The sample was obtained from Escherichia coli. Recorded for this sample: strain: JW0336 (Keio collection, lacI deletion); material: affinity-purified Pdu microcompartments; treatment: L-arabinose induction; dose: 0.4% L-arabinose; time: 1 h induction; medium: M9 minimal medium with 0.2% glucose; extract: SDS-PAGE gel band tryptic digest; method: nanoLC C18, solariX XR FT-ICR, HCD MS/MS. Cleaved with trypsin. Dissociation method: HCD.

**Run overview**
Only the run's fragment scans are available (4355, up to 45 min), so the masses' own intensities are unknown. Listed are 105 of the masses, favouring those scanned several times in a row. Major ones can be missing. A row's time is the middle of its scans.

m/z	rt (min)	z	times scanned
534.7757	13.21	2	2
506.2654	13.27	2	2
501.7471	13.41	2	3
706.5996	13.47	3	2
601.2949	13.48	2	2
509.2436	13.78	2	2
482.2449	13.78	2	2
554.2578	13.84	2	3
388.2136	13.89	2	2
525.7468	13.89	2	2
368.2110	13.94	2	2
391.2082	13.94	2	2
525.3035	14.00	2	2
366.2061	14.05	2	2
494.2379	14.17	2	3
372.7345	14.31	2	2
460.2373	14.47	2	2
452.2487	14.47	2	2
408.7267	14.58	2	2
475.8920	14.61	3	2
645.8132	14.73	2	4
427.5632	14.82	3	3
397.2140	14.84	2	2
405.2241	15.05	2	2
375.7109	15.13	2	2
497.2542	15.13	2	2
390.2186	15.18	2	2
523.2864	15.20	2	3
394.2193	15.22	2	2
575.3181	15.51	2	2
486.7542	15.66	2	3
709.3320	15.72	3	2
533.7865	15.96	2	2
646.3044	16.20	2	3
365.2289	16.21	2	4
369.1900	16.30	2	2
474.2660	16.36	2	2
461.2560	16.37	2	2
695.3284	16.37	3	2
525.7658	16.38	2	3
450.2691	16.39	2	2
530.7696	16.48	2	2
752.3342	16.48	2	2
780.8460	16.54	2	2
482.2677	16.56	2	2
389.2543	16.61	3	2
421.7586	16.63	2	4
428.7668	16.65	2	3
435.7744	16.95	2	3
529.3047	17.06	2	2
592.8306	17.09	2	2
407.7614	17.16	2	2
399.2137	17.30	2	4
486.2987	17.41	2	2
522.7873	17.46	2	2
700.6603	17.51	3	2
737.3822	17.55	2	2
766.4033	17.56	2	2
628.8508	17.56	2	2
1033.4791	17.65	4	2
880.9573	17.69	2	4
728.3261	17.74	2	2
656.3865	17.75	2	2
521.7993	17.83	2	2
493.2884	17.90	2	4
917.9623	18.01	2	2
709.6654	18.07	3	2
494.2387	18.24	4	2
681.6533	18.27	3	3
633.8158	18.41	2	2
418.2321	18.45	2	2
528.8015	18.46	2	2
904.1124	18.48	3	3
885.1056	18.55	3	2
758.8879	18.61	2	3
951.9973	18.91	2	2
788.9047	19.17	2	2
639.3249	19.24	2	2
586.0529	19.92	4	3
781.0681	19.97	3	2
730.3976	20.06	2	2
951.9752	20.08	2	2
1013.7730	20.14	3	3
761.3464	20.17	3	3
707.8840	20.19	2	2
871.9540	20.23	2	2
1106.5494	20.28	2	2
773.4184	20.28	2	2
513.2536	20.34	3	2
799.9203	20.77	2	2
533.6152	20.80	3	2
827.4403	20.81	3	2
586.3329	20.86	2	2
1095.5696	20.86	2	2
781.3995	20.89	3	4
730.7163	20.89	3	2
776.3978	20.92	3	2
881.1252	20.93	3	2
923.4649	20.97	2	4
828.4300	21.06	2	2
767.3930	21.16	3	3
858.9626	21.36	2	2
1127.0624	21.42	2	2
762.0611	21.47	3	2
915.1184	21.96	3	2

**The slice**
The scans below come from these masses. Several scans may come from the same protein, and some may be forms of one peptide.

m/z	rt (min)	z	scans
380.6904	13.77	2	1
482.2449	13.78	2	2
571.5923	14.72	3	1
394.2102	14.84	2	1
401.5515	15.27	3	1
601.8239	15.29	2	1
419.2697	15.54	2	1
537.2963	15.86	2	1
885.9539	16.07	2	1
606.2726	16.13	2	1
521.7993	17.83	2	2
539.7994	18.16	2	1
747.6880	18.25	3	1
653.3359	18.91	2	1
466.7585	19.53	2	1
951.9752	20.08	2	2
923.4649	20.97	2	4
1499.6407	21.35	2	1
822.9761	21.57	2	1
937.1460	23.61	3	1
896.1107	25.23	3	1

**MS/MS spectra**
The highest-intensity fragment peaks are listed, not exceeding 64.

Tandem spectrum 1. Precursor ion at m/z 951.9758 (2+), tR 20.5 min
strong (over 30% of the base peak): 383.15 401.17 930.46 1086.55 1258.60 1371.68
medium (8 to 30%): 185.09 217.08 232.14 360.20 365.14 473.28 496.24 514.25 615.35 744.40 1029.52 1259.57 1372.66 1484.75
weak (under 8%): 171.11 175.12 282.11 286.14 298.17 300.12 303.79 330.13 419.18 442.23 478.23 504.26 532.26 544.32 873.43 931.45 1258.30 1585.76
Top candidate: DTTTIID[+57.0215]GVGEEAAIQGR
Probability correct: 0.90
From: Chaperonin GroEL (groEL, P0A6F7)
Explained peaks: 175.12: y1 | 232.14: y2 | 360.20: y3 | 473.28: y4 | 544.32: y5 | 615.35: y6 | 744.40: y7 | 873.43: y8 | 930.46: y9 | 1029.52: y10 | 1086.55: y11 | 1258.60: y12 | 1371.68: y13 | 1484.75: y14 | 217.08: b2 | 419.18: b4 | 532.26: b5 | 300.12: b3-H2O | 401.17: b4-H2O | 514.25: b5-H2O | 504.26: a5 | 286.14: int(ID[+57.0215]) | 330.13: int(EEA) | 442.23: int(ID[+57.0215]GV)

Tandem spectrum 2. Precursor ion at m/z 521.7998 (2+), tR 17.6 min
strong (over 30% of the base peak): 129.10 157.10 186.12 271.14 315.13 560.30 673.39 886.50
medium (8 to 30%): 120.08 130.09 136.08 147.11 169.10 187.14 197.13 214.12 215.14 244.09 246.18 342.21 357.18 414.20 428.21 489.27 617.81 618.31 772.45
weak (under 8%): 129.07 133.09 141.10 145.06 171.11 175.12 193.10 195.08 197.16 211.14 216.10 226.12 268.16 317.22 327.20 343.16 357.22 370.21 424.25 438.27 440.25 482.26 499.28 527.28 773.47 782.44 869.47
Top candidate: GVNVLAD[+57.0215]AVK
Probability correct: 0.90
From: Chaperonin GroEL (groEL, P0A6F7)
Explained peaks: 147.11: y1 | 246.18: y2 | 317.22: y3 | 489.27: y4 | 560.30: y5 | 673.39: y6 | 772.45: y7 | 886.50: y8 | 157.10: b2 | 271.14: b3 | 370.21: b4 | 130.09: y1-NH3 | 869.47: y8-NH3 | 129.10: a2 | 342.21: a4 | 171.11: int(AV) | 186.12: int(VN-CO) | 214.12: int(VN) | 216.10: int(AD[+57.0215]-CO) | 244.09: int(AD[+57.0215]) | 315.13: int(AD[+57.0215]A) | 327.20: int(NVL) | 343.16: int(D[+57.0215]AV) | 357.18: int(LAD[+57.0215]) | 414.20: int(AD[+57.0215]AV) | 428.21: int(LAD[+57.0215]A)

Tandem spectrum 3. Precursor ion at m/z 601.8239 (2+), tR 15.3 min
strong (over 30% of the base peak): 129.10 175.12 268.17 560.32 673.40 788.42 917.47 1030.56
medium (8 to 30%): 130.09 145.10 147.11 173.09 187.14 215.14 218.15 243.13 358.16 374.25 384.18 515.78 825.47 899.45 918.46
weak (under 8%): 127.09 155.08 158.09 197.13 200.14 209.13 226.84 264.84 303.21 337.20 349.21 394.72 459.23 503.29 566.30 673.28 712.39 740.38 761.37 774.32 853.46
Top candidate: ATLEDLGQ[+0.9840]AKR
Probability correct: 0.99
From: Chaperonin GroEL (groEL, P0A6F7)
Explained peaks: 175.12: y1 | 303.21: y2 | 374.25: y3 | 503.29: y4 | 560.32: y5 | 673.40: y6 | 337.20: y6^2 | 788.42: y7 | 394.72: y7^2 | 917.47: y8 | 459.23: y8^2 | 1030.56: y9 | 515.78: y9^2 | 566.30: y10^2 | 173.09: b2 | 158.09: y1-NH3 | 899.45: y8-H2O | 155.08: b2-H2O | 268.17: b3-H2O | 145.10: a2 | 187.14: int(TL-CO) | 197.13: int(TL-H2O) | 200.14: int(AK) | 215.14: int(TL) | 243.13: int(LE) | 358.16: int(LED)

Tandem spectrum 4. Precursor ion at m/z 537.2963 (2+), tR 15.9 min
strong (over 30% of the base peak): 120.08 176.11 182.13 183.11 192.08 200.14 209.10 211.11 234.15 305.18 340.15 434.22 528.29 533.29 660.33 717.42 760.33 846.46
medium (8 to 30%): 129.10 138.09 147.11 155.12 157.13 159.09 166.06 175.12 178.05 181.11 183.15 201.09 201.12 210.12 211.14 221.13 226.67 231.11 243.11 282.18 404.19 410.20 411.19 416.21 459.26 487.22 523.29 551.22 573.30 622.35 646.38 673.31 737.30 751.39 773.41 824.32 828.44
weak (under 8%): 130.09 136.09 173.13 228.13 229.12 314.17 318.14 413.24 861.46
Top candidate: QVEALVEASK
Probability correct: 0.99
From: Methionine--tRNA ligase (metG, P00959)
Explained peaks: 147.11: y1 | 234.15: y2 | 305.18: y3 | 434.22: y4 | 533.29: y5 | 646.38: y6 | 717.42: y7 | 846.46: y8 | 228.13: b2 | 129.10: y1-H2O | 130.09: y1-NH3 | 416.21: y4-H2O | 828.44: y8-H2O | 210.12: b2-H2O | 211.11: b2-NH3 | 340.15: b3-NH3 | 410.20: b4-H2O | 411.19: b4-NH3 | 523.29: b5-H2O | 622.35: b6-H2O | 751.39: b7-H2O | 200.14: a2 | 528.29: prec-H2O^2 | 314.17: int(EAL) | 413.24: int(VEAL)

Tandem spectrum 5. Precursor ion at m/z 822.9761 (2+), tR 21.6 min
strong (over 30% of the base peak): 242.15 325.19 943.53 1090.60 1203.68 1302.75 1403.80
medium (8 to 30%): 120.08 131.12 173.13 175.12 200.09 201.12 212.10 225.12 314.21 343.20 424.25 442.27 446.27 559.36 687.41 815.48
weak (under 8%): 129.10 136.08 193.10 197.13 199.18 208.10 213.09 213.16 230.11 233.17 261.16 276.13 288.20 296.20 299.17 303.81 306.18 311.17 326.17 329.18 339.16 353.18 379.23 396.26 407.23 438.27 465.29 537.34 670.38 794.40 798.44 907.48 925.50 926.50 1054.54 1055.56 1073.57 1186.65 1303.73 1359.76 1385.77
Top candidate: LQTVLFQQQLGTLR
Probability correct: 0.99
From: Glycine--tRNA ligase beta subunit (glyS, P00961)
Explained peaks: 175.12: y1 | 288.20: y2 | 446.27: y4 | 559.36: y5 | 687.41: y6 | 815.48: y7 | 943.53: y8 | 1090.60: y9 | 1203.68: y10 | 1302.75: y11 | 1403.80: y12 | 242.15: b2 | 343.20: b3 | 442.27: b4 | 670.38: y6-NH3 | 798.44: y7-NH3 | 926.50: y8-NH3 | 1073.57: y9-NH3 | 1186.65: y10-NH3 | 225.12: b2-NH3 | 325.19: b3-H2O | 326.17: b3-NH3 | 424.25: b4-H2O | 537.34: b5-H2O | 173.13: int(TV-CO) | 201.12: int(TV) | 212.10: int(QT-H2O) | 213.16: int(VL) | 230.11: int(QT) | 233.17: int(LF-CO) | 261.16: int(LF) | 276.13: int(FQ) | 296.20: int(TVL-H2O) | 299.17: int(QLG) | 311.17: int(QTV-H2O) | 314.21: int(TVL) | 329.18: int(QTV) | 120.08: immonium F

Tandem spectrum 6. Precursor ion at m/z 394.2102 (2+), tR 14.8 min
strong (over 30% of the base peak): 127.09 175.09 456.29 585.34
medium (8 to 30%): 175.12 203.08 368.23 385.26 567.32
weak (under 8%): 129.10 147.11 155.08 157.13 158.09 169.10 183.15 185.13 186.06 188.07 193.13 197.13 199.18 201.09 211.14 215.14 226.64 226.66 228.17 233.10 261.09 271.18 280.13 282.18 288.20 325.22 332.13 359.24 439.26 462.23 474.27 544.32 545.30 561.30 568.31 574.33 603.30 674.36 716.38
Top candidate: AMEAPLR
Probability correct: 0.99
From: Chaperonin GroEL (groEL, P0A6F7)
Explained peaks: 175.12: y1 | 288.20: y2 | 385.26: y3 | 456.29: y4 | 585.34: y5 | 716.38: y6 | 203.08: b2 | 332.13: b3 | 158.09: y1-NH3 | 271.18: y2-NH3 | 368.23: y3-NH3 | 439.26: y4-NH3 | 567.32: y5-H2O | 568.31: y5-NH3 | 175.09: a2 | 169.10: int(AP) | 183.15: int(PL-CO) | 201.09: int(EA) | 211.14: int(PL) | 233.10: int(ME-CO) | 261.09: int(ME) | 282.18: int(APL)

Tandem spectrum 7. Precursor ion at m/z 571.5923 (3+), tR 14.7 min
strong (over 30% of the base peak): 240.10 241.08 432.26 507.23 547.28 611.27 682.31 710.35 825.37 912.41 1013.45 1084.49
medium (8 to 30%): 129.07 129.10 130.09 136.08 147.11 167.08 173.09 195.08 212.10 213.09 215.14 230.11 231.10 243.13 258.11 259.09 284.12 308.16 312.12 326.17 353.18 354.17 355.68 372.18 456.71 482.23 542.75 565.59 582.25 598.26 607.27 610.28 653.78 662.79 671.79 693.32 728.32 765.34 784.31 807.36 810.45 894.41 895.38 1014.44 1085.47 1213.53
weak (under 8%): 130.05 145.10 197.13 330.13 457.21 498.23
Top candidate: Q[+0.9840]QIEEATSDYDREK
Probability correct: 0.75
Runners-up: QQ[+0.9840]IEEATSDYDREK [0.25]
These differ only in where the modification sits.
From: Chaperonin GroEL (groEL, P0A6F7)
Explained peaks (first sequence): 147.11: y1 | 432.26: y3 | 547.28: y4 | 710.35: y5 | 355.68: y5^2 | 825.37: y6 | 912.41: y7 | 456.71: y7^2 | 1013.45: y8 | 507.23: y8^2 | 1084.49: y9 | 542.75: y9^2 | 1213.53: y10 | 607.27: y10^2 | 671.79: y11^2 | 258.11: b2 | 129.10: y1-H2O | 130.09: y1-NH3 | 693.32: y5-NH3 | 807.36: y6-H2O | 895.38: y7-NH3 | 498.23: y8-H2O^2 | 598.26: y10-H2O^2 | 662.79: y11-H2O^2 | 240.10: b2-H2O | 241.08: b2-NH3 | 353.18: b3-H2O | 354.17: b3-NH3 | 482.23: b4-H2O | 611.27: b5-H2O | 682.31: b6-H2O | 230.11: a2 | 565.59: prec-H2O^3 | 145.10: int(AT-CO) | 173.09: int(AT) | 215.14: int(IE-CO) | 231.10: int(EE-CO) | 243.13: int(IE) | 259.09: int(EE) | 312.12: int(EEA-H2O) | 330.13: int(EEA) | 372.18: int(IEE) | 136.08: immonium Y

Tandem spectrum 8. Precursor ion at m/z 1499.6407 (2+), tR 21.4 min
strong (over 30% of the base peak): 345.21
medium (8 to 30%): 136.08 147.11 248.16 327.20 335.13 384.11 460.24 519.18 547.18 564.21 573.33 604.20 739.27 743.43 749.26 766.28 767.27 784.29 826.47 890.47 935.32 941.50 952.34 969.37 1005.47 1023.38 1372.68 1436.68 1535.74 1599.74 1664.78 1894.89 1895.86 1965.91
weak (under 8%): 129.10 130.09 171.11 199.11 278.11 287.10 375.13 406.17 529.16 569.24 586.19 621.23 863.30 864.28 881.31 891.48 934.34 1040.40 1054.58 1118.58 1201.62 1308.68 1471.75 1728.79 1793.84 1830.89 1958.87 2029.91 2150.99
Top candidate: GGDGNYGYNAATEEYGNM[+15.9949]IDM[+15.9949]GILDPTK
Probability correct: 0.99
From: Chaperonin GroEL (groEL, P0A6F7)
Explained peaks: 147.11: y1 | 248.16: y2 | 345.21: y3 | 460.24: y4 | 573.33: y5 | 743.43: y7 | 890.47: y8 | 1118.58: y10 | 1436.68: y13 | 1599.74: y14 | 1728.79: y15 | 1958.87: y17 | 2029.91: y18 | 287.10: b4 | 564.21: b6 | 621.23: b7 | 784.29: b8 | 969.37: b10 | 1040.40: b11 | 129.10: y1-H2O | 130.09: y1-NH3 | 327.20: y3-H2O | 826.47: y8-CH4SO | 941.50: y9-CH4SO | 1054.58: y10-CH4SO | 1372.68: y13-CH4SO | 1535.74: y14-CH4SO | 1664.78: y15-CH4SO | 1894.89: y17-CH4SO | 1965.91: y18-CH4SO | 2150.99: y20-CH4SO | 384.11: b5-NH3 | 547.18: b6-NH3 | 604.20: b7-NH3 | 766.28: b8-H2O | 767.27: b8-NH3 | 881.31: b9-NH3 | 952.34: b10-NH3 | 1023.38: b11-NH3 | 171.11: int(GI) | 199.11: int(PT) | 278.11: int(NY) | 335.13: int(GNY) | 406.17: int(GYNA) | 136.08: immonium Y

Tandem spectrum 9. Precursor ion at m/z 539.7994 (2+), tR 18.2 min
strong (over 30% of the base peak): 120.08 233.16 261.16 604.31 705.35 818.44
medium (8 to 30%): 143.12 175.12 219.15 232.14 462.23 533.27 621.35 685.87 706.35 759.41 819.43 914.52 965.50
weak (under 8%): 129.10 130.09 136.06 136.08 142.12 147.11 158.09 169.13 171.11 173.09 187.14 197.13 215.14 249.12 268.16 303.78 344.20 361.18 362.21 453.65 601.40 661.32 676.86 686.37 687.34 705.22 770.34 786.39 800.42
Top candidate: LFITAATEGR
Probability correct: 0.99
From: Selenocysteine-specific elongation factor (selB, P14081)
Explained peaks: 175.12: y1 | 232.14: y2 | 361.18: y3 | 462.23: y4 | 533.27: y5 | 604.31: y6 | 705.35: y7 | 818.44: y8 | 965.50: y9 | 261.16: b2 | 158.09: y1-NH3 | 687.34: y7-H2O | 800.42: y8-H2O | 233.16: a2 | 173.09: int(TA) | 187.14: int(IT-CO) | 197.13: int(IT-H2O) | 215.14: int(IT) | 344.20: int(FIT-H2O) | 362.21: int(FIT) | 120.08: immonium F

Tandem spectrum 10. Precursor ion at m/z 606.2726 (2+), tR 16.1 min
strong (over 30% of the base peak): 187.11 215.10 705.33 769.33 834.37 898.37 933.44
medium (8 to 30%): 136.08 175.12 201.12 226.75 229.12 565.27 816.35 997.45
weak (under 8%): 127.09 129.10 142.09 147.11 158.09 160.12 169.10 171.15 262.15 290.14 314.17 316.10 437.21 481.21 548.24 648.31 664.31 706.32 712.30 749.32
Top candidate: DVVEGM[+15.9949]QFDR
Probability correct: 0.99
From: Chaperonin GroEL (groEL, P0A6F7)
Explained peaks: 175.12: y1 | 290.14: y2 | 437.21: y3 | 565.27: y4 | 712.30: y5 | 769.33: y6 | 898.37: y7 | 997.45: y8 | 215.10: b2 | 314.17: b3 | 158.09: y1-NH3 | 548.24: y4-NH3 | 648.31: y5-CH4SO | 705.33: y6-CH4SO | 834.37: y7-CH4SO | 933.44: y8-CH4SO | 187.11: a2 | 201.12: int(VE-CO) | 229.12: int(VE)

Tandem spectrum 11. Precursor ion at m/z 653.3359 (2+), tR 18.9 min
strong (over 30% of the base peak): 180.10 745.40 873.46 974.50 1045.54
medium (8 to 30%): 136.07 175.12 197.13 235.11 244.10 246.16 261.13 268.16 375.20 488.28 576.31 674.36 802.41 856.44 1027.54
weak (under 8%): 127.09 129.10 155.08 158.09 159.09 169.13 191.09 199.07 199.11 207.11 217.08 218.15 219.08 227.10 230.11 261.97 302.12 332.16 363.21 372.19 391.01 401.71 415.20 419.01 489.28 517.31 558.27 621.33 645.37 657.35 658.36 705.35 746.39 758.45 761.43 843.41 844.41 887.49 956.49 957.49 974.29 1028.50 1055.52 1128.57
Top candidate: LM[+15.9949]ATQAWLEAR
Probability correct: 0.99
From: Phosphoenolpyruvate carboxylase (ppc, P00864)
Explained peaks: 175.12: y1 | 246.16: y2 | 375.20: y3 | 488.28: y4 | 674.36: y5 | 745.40: y6 | 873.46: y7 | 974.50: y8 | 1045.54: y9 | 261.13: b2 | 332.16: b3 | 158.09: y1-NH3 | 856.44: y7-NH3 | 956.49: y8-H2O | 957.49: y8-NH3 | 1027.54: y9-H2O | 197.13: b2-CH4SO | 268.16: b3-CH4SO | 415.20: b4-H2O | 621.33: prec-CH4SO^2 | 191.09: int(M[+15.9949]A-CO) | 219.08: int(M[+15.9949]A) | 230.11: int(TQ) | 372.19: int(ATQA) | 159.09: immonium W

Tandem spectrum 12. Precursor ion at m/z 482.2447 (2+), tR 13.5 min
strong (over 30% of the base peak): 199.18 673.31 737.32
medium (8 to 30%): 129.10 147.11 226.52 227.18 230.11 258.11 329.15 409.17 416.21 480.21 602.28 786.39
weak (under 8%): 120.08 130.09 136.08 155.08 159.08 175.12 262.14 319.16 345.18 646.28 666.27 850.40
Top candidate: LIAE[+57.0215]AM[+15.9949]DK
Probability correct: 0.90
From: Chaperonin GroEL (groEL, P0A6F7)
Explained peaks: 147.11: y1 | 262.14: y2 | 409.17: y3 | 480.21: y4 | 666.27: y5 | 737.32: y6 | 850.40: y7 | 227.18: b2 | 129.10: y1-H2O | 130.09: y1-NH3 | 345.18: y3-CH4SO | 416.21: y4-CH4SO | 602.28: y5-CH4SO | 673.31: y6-CH4SO | 199.18: a2 | 230.11: int(AE[+57.0215]-CO) | 258.11: int(AE[+57.0215]) | 329.15: int(AE[+57.0215]A)

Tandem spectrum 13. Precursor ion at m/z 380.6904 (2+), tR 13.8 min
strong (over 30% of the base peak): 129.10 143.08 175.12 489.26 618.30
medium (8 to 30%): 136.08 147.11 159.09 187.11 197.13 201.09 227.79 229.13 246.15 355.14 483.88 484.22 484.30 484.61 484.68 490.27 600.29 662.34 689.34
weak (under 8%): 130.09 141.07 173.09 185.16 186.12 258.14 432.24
Top candidate: AAEGWAR
Probability correct: 0.99
From: Glycine--tRNA ligase beta subunit (glyS, P00961)
Explained peaks: 175.12: y1 | 246.15: y2 | 432.24: y3 | 489.26: y4 | 618.30: y5 | 689.34: y6 | 143.08: b2 | 229.13: y2-NH3 | 600.29: y5-H2O | 173.09: int(AE-CO) | 201.09: int(AE) | 159.09: immonium W

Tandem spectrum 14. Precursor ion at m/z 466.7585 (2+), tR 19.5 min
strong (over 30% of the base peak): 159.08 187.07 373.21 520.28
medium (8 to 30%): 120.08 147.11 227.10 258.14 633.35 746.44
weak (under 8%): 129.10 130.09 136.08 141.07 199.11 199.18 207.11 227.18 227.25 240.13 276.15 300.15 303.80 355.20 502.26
Top candidate: DALLFPEK
Probability correct: 0.99
From: Selenocysteine-specific elongation factor (selB, P14081)
Explained peaks: 147.11: y1 | 276.15: y2 | 373.21: y3 | 520.28: y4 | 633.35: y5 | 746.44: y6 | 187.07: b2 | 300.15: b3 | 129.10: y1-H2O | 130.09: y1-NH3 | 258.14: y2-H2O | 355.20: y3-H2O | 502.26: y4-H2O | 159.08: a2 | 199.11: int(PE-CO) | 199.18: int(LL-CO) | 227.10: int(PE) | 227.18: int(LL) | 120.08: immonium F

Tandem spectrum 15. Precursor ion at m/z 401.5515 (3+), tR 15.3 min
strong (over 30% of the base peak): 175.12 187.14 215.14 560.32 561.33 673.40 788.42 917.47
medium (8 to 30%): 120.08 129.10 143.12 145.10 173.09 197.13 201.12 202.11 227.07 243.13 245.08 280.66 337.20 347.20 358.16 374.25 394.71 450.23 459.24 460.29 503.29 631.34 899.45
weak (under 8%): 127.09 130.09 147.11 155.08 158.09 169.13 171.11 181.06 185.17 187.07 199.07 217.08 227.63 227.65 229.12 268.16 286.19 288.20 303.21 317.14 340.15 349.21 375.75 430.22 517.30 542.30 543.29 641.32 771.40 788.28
The same neutral mass as scan 3, at another charge and at about the same time. Recurring here: scan 3's y4, y5, y6, y6^2, y7, y7^2, y8 and y8^2.
Top candidate: ATLEDLGQ[+0.9840]AKR
Probability correct: 0.99
From: Chaperonin GroEL (groEL, P0A6F7)
Explained peaks: 175.12: y1 | 303.21: y2 | 374.25: y3 | 503.29: y4 | 560.32: y5 | 280.66: y5^2 | 673.40: y6 | 337.20: y6^2 | 788.42: y7 | 394.71: y7^2 | 917.47: y8 | 459.24: y8^2 | 173.09: b2 | 158.09: y1-NH3 | 286.19: y2-NH3 | 543.29: y5-NH3 | 771.40: y7-NH3 | 899.45: y8-H2O | 450.23: y8-H2O^2 | 155.08: b2-H2O | 268.16: b3-H2O | 145.10: a2 | 143.12: int(LG-CO) | 171.11: int(LG) | 187.07: int(GQ[+0.9840]) | 187.14: int(TL-CO) | 197.13: int(TL-H2O) | 201.12: int(DL-CO) | 215.14: int(TL) | 217.08: int(ED-CO) | 227.07: int(ED-H2O) | 229.12: int(DL) | 243.13: int(LE) | 245.08: int(ED) | 340.15: int(LED-H2O) | 358.16: int(LED)

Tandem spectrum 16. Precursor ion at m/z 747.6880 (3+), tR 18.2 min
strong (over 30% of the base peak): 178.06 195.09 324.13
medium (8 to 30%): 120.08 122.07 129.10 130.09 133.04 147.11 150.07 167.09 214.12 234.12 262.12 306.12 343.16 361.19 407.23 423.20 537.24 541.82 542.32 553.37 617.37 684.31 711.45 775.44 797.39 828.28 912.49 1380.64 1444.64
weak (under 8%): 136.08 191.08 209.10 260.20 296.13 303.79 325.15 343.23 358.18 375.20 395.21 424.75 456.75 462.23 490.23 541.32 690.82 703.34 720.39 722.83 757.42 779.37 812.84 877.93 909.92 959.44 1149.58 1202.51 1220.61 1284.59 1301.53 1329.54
Top candidate: GHEVNFIC[+57.0215]ADDAHGTPIM[+15.9949]LK
Probability correct: 0.99
From: Methionine--tRNA ligase (metG, P00959)
Explained peaks: 147.11: y1 | 260.20: y2 | 407.23: y3 | 617.37: y5 | 775.44: y7 | 912.49: y8 | 456.75: y8^2 | 1444.64: y13 | 722.83: y13^2 | 779.37: y14^2 | 909.92: y16^2 | 195.09: b2 | 324.13: b3 | 423.20: b4 | 537.24: b5 | 684.31: b6 | 797.39: b7 | 1329.54: b12 | 812.84: b15^2 | 129.10: y1-H2O | 130.09: y1-NH3 | 343.23: y3-CH4SO | 553.37: y5-CH4SO | 757.42: y7-H2O | 424.75: y8-CH4SO^2 | 877.93: y16-CH4SO^2 | 306.12: b3-H2O | 167.09: a2 | 296.13: a3 | 395.21: a4 | 209.10: int(AH) | 214.12: int(VN) | 234.12: int(NF-CO) | 262.12: int(NF) | 325.15: int(EVN-H2O) | 343.16: int(EVN) | 358.18: int(PIM[+15.9949]) | 361.19: int(VNF) | 375.20: int(NFI) | 490.23: int(EVNF) | 120.08: immonium F | 133.04: immonium C(cam)

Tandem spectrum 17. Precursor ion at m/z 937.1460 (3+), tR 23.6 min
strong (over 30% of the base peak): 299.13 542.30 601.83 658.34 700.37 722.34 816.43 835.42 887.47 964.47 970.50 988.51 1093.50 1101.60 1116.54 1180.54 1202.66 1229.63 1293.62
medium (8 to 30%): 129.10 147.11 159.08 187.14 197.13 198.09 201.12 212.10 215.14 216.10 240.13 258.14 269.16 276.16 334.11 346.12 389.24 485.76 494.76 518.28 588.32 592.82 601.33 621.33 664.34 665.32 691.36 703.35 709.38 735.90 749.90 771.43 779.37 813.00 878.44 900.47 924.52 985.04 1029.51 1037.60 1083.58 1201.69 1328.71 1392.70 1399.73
Top candidate: KAM[+15.9949]LQDIATLTGGTVISEEIGM[+15.9949]ELEK
Probability correct: 0.99
From: Chaperonin GroEL (groEL, P0A6F7)
Explained peaks: 147.11: y1 | 276.16: y2 | 389.24: y3 | 518.28: y4 | 665.32: y5 | 722.34: y6 | 835.42: y7 | 964.47: y8 | 1093.50: y9 | 1180.54: y10 | 1293.62: y11 | 1392.70: y12 | 588.32: b5 | 703.35: b6 | 816.43: b7 | 887.47: b8 | 988.51: b9 | 494.76: b9^2 | 1101.60: b10 | 601.83: b11^2 | 709.38: b14^2 | 129.10: y1-H2O | 258.14: y2-H2O | 658.34: y6-CH4SO | 771.43: y7-CH4SO | 900.47: y8-CH4SO | 1029.51: y9-CH4SO | 1116.54: y10-CH4SO | 1229.63: y11-CH4SO | 924.52: b9-CH4SO | 970.50: b9-H2O | 485.76: b9-H2O^2 | 1037.60: b10-CH4SO | 1083.58: b10-H2O | 542.30: b10-H2O^2 | 592.82: b11-H2O^2 | 621.33: b12-H2O^2 | 1399.73: b14-H2O | 700.37: b14-H2O^2 | 749.90: b15-H2O^2 | 159.08: int(TG) | 187.14: int(TL-CO) | 197.13: int(TL-H2O) | 198.09: int(TGG-H2O) | 201.12: int(TV) | 215.14: int(TL) | 216.10: int(TGG) | 334.11: int(GM[+15.9949]E) | 346.12: int(SEE)

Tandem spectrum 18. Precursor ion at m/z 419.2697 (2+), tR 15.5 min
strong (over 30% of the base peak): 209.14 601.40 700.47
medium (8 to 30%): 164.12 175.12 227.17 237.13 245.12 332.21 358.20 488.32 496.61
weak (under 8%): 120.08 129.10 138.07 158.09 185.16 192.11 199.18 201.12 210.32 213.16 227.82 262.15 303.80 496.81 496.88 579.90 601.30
Top candidate: HVLLLSR
Probability correct: 0.99
From: Phosphoenolpyruvate carboxylase (ppc, P00864)
Explained peaks: 175.12: y1 | 262.15: y2 | 488.32: y4 | 601.40: y5 | 700.47: y6 | 237.13: b2 | 158.09: y1-NH3 | 245.12: y2-NH3 | 358.20: y3-NH3 | 209.14: a2 | 185.16: int(VL-CO) | 199.18: int(LL-CO) | 201.12: int(LS) | 213.16: int(VL) | 227.17: int(LL)

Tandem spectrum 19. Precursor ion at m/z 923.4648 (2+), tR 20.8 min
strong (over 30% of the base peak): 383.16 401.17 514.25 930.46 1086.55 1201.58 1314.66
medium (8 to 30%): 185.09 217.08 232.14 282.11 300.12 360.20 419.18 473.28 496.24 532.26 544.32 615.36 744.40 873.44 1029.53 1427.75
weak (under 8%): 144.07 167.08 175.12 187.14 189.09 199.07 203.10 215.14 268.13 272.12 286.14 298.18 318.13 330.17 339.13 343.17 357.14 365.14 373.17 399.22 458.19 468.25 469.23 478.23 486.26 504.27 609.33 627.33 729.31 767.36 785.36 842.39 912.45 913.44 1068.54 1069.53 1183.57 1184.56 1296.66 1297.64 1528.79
Compared with scan 1, this peptide measures about 57.02 Da lighter. The peaks in common include that scan's y4, y5, y6, y7, y8, y9, y10 and y11. Moved by the same mass: scan 1's y12 to 1201.58, y13 to 1314.66, y14 to 1427.75.
Top candidate: DTTTIIDGVGEEAAIQGR
Probability correct: 0.99
From: Chaperonin GroEL (groEL, P0A6F7)
Explained peaks: 175.12: y1 | 232.14: y2 | 360.20: y3 | 473.28: y4 | 544.32: y5 | 615.36: y6 | 744.40: y7 | 873.44: y8 | 930.46: y9 | 1029.53: y10 | 1086.55: y11 | 1201.58: y12 | 1314.66: y13 | 1427.75: y14 | 1528.79: y15 | 217.08: b2 | 318.13: b3 | 419.18: b4 | 532.26: b5 | 343.17: y3-NH3 | 912.45: y9-H2O | 913.44: y9-NH3 | 1068.54: y11-H2O | 1069.53: y11-NH3 | 1183.57: y12-H2O | 1184.56: y12-NH3 | 1296.66: y13-H2O | 1297.64: y13-NH3 | 199.07: b2-H2O | 300.12: b3-H2O | 401.17: b4-H2O | 514.25: b5-H2O | 627.33: b6-H2O | 189.09: a2 | 504.27: a5 | 185.09: int(TT-H2O) | 187.14: int(TI-CO) | 203.10: int(TT) | 215.14: int(TI) | 272.12: int(DGV) | 286.14: int(IDG) | 399.22: int(IIDG)

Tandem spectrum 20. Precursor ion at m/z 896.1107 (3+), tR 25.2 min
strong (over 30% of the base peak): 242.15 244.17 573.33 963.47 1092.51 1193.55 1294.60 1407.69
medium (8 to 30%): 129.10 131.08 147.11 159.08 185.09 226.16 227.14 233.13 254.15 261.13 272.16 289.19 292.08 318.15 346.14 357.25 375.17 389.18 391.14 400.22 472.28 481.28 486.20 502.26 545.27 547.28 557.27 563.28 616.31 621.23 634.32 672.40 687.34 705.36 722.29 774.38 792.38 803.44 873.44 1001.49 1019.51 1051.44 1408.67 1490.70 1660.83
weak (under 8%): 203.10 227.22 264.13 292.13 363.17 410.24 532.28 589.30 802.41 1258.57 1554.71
Top candidate: SALQYAASVAGLM[+15.9949]ITTEC[+57.0215]MVTDLPK
Probability correct: 0.99
From: Chaperonin GroEL (groEL, P0A6F7)
Explained peaks: 147.11: y1 | 244.17: y2 | 357.25: y3 | 472.28: y4 | 573.33: y5 | 672.40: y6 | 803.44: y7 | 963.47: y8 | 1092.51: y9 | 1193.55: y10 | 1294.60: y11 | 1407.69: y12 | 1554.71: y13 | 159.08: b2 | 272.16: b3 | 400.22: b4 | 563.28: b5 | 634.32: b6 | 705.36: b7 | 792.38: b8 | 1019.51: b11 | 129.10: y1-H2O | 226.16: y2-H2O | 227.14: y2-NH3 | 1660.83: y15-CH4SO | 254.15: b3-H2O | 545.27: b5-H2O | 616.31: b6-H2O | 687.34: b7-H2O | 774.38: b8-H2O | 873.44: b9-H2O | 131.08: a2 | 185.09: int(TT-H2O) | 203.10: int(TT) | 233.13: int(LM[+15.9949]-CO) | 242.15: int(LQ) | 261.13: int(LM[+15.9949]) | 264.13: int(QY-CO) | 292.08: int(C[+57.0215]M) | 292.13: int(QY) | 318.15: int(GLM[+15.9949]) | 363.17: int(QYA) | 389.18: int(AGLM[+15.9949])

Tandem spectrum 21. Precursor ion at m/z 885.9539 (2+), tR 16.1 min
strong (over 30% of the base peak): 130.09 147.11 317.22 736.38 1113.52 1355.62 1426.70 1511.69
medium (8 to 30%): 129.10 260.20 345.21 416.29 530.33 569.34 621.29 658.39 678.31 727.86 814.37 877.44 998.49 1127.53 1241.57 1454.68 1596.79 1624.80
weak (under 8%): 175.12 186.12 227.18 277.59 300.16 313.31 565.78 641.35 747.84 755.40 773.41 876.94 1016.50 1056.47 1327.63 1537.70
Top candidate: LADLRGQ[+0.9840]NEDQNVGIK
Probability correct: 0.95
From: Chaperonin GroEL (groEL, P0A6F7)
Explained peaks: 147.11: y1 | 260.20: y2 | 317.22: y3 | 416.29: y4 | 530.33: y5 | 658.39: y6 | 773.41: y7 | 1016.50: y9 | 736.38: y13^2 | 300.16: b3 | 569.34: b5 | 755.40: b7 | 998.49: b9 | 1113.52: b10 | 1241.57: b11 | 621.29: b11^2 | 1355.62: b12 | 678.31: b12^2 | 1454.68: b13 | 727.86: b13^2 | 1511.69: b14 | 1624.80: b15 | 129.10: y1-H2O | 130.09: y1-NH3 | 1127.53: y10-H2O | 747.84: b14-NH3^2 | 1426.70: a13 | 1596.79: a15 | 876.94: prec-H2O^2 | 877.44: prec-NH3^2

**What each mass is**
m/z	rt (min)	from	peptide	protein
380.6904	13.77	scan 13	AAEGWAR	glyS
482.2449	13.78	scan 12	LIAE[+57.0215]AM[+15.9949]DK	groEL
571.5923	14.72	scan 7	Q[+0.9840]QIEEATSDYDREK (site uncertain)	groEL
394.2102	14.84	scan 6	AMEAPLR	groEL
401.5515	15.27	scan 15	ATLEDLGQ[+0.9840]AKR	groEL
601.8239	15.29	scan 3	ATLEDLGQ[+0.9840]AKR	groEL
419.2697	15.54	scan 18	HVLLLSR	ppc
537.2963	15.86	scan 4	QVEALVEASK	metG
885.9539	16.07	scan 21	LADLRGQ[+0.9840]NEDQNVGIK	groEL
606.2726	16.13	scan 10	DVVEGM[+15.9949]QFDR	groEL
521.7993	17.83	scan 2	GVNVLAD[+57.0215]AVK	groEL
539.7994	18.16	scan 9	LFITAATEGR	selB
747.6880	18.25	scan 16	GHEVNFIC[+57.0215]ADDAHGTPIM[+15.9949]LK	metG
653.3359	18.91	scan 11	LM[+15.9949]ATQAWLEAR	ppc
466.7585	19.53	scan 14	DALLFPEK	selB
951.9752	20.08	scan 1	DTTTIID[+57.0215]GVGEEAAIQGR	groEL
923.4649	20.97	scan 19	DTTTIIDGVGEEAAIQGR	groEL
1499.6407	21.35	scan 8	GGDGNYGYNAATEEYGNM[+15.9949]IDM[+15.9949]GILDPTK	groEL
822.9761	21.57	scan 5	LQTVLFQQQLGTLR	glyS
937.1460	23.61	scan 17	KAM[+15.9949]LQDIATLTGGTVISEEIGM[+15.9949]ELEK	groEL
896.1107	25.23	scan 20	SALQYAASVAGLM[+15.9949]ITTEC[+57.0215]MVTDLPK	groEL

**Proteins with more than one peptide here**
- Scans 1, 2, 3, 6, 7, 8, 10, 12, 15, 17, 19, 20 and 21: 11 peptides of Chaperonin GroEL (groEL, P0A6F7). These scans cover residues 19-28, 161-168, 188-197, 286-322, 328-345, 351-364, 426-441, 446-452, 471-498 and 502-526 of its 548 residues.
- Scans 4 and 16: 2 peptides of Methionine--tRNA ligase (metG, P00959). These scans cover residues 43-62 and 539-548 of its 677 residues.
- Scans 5 and 13: 2 peptides of Glycine--tRNA ligase beta subunit (glyS, P00961). These scans cover residues 90-96 and 349-362 of its 689 residues.
- Scans 9 and 14: 2 peptides of Selenocysteine-specific elongation factor (selB, P14081). These scans cover residues 143-152 and 607-614 of its 614 residues.
- Scans 11 and 18: 2 peptides of Phosphoenolpyruvate carboxylase (ppc, P00864). These scans cover residues 266-272 and 323-333 of its 883 residues.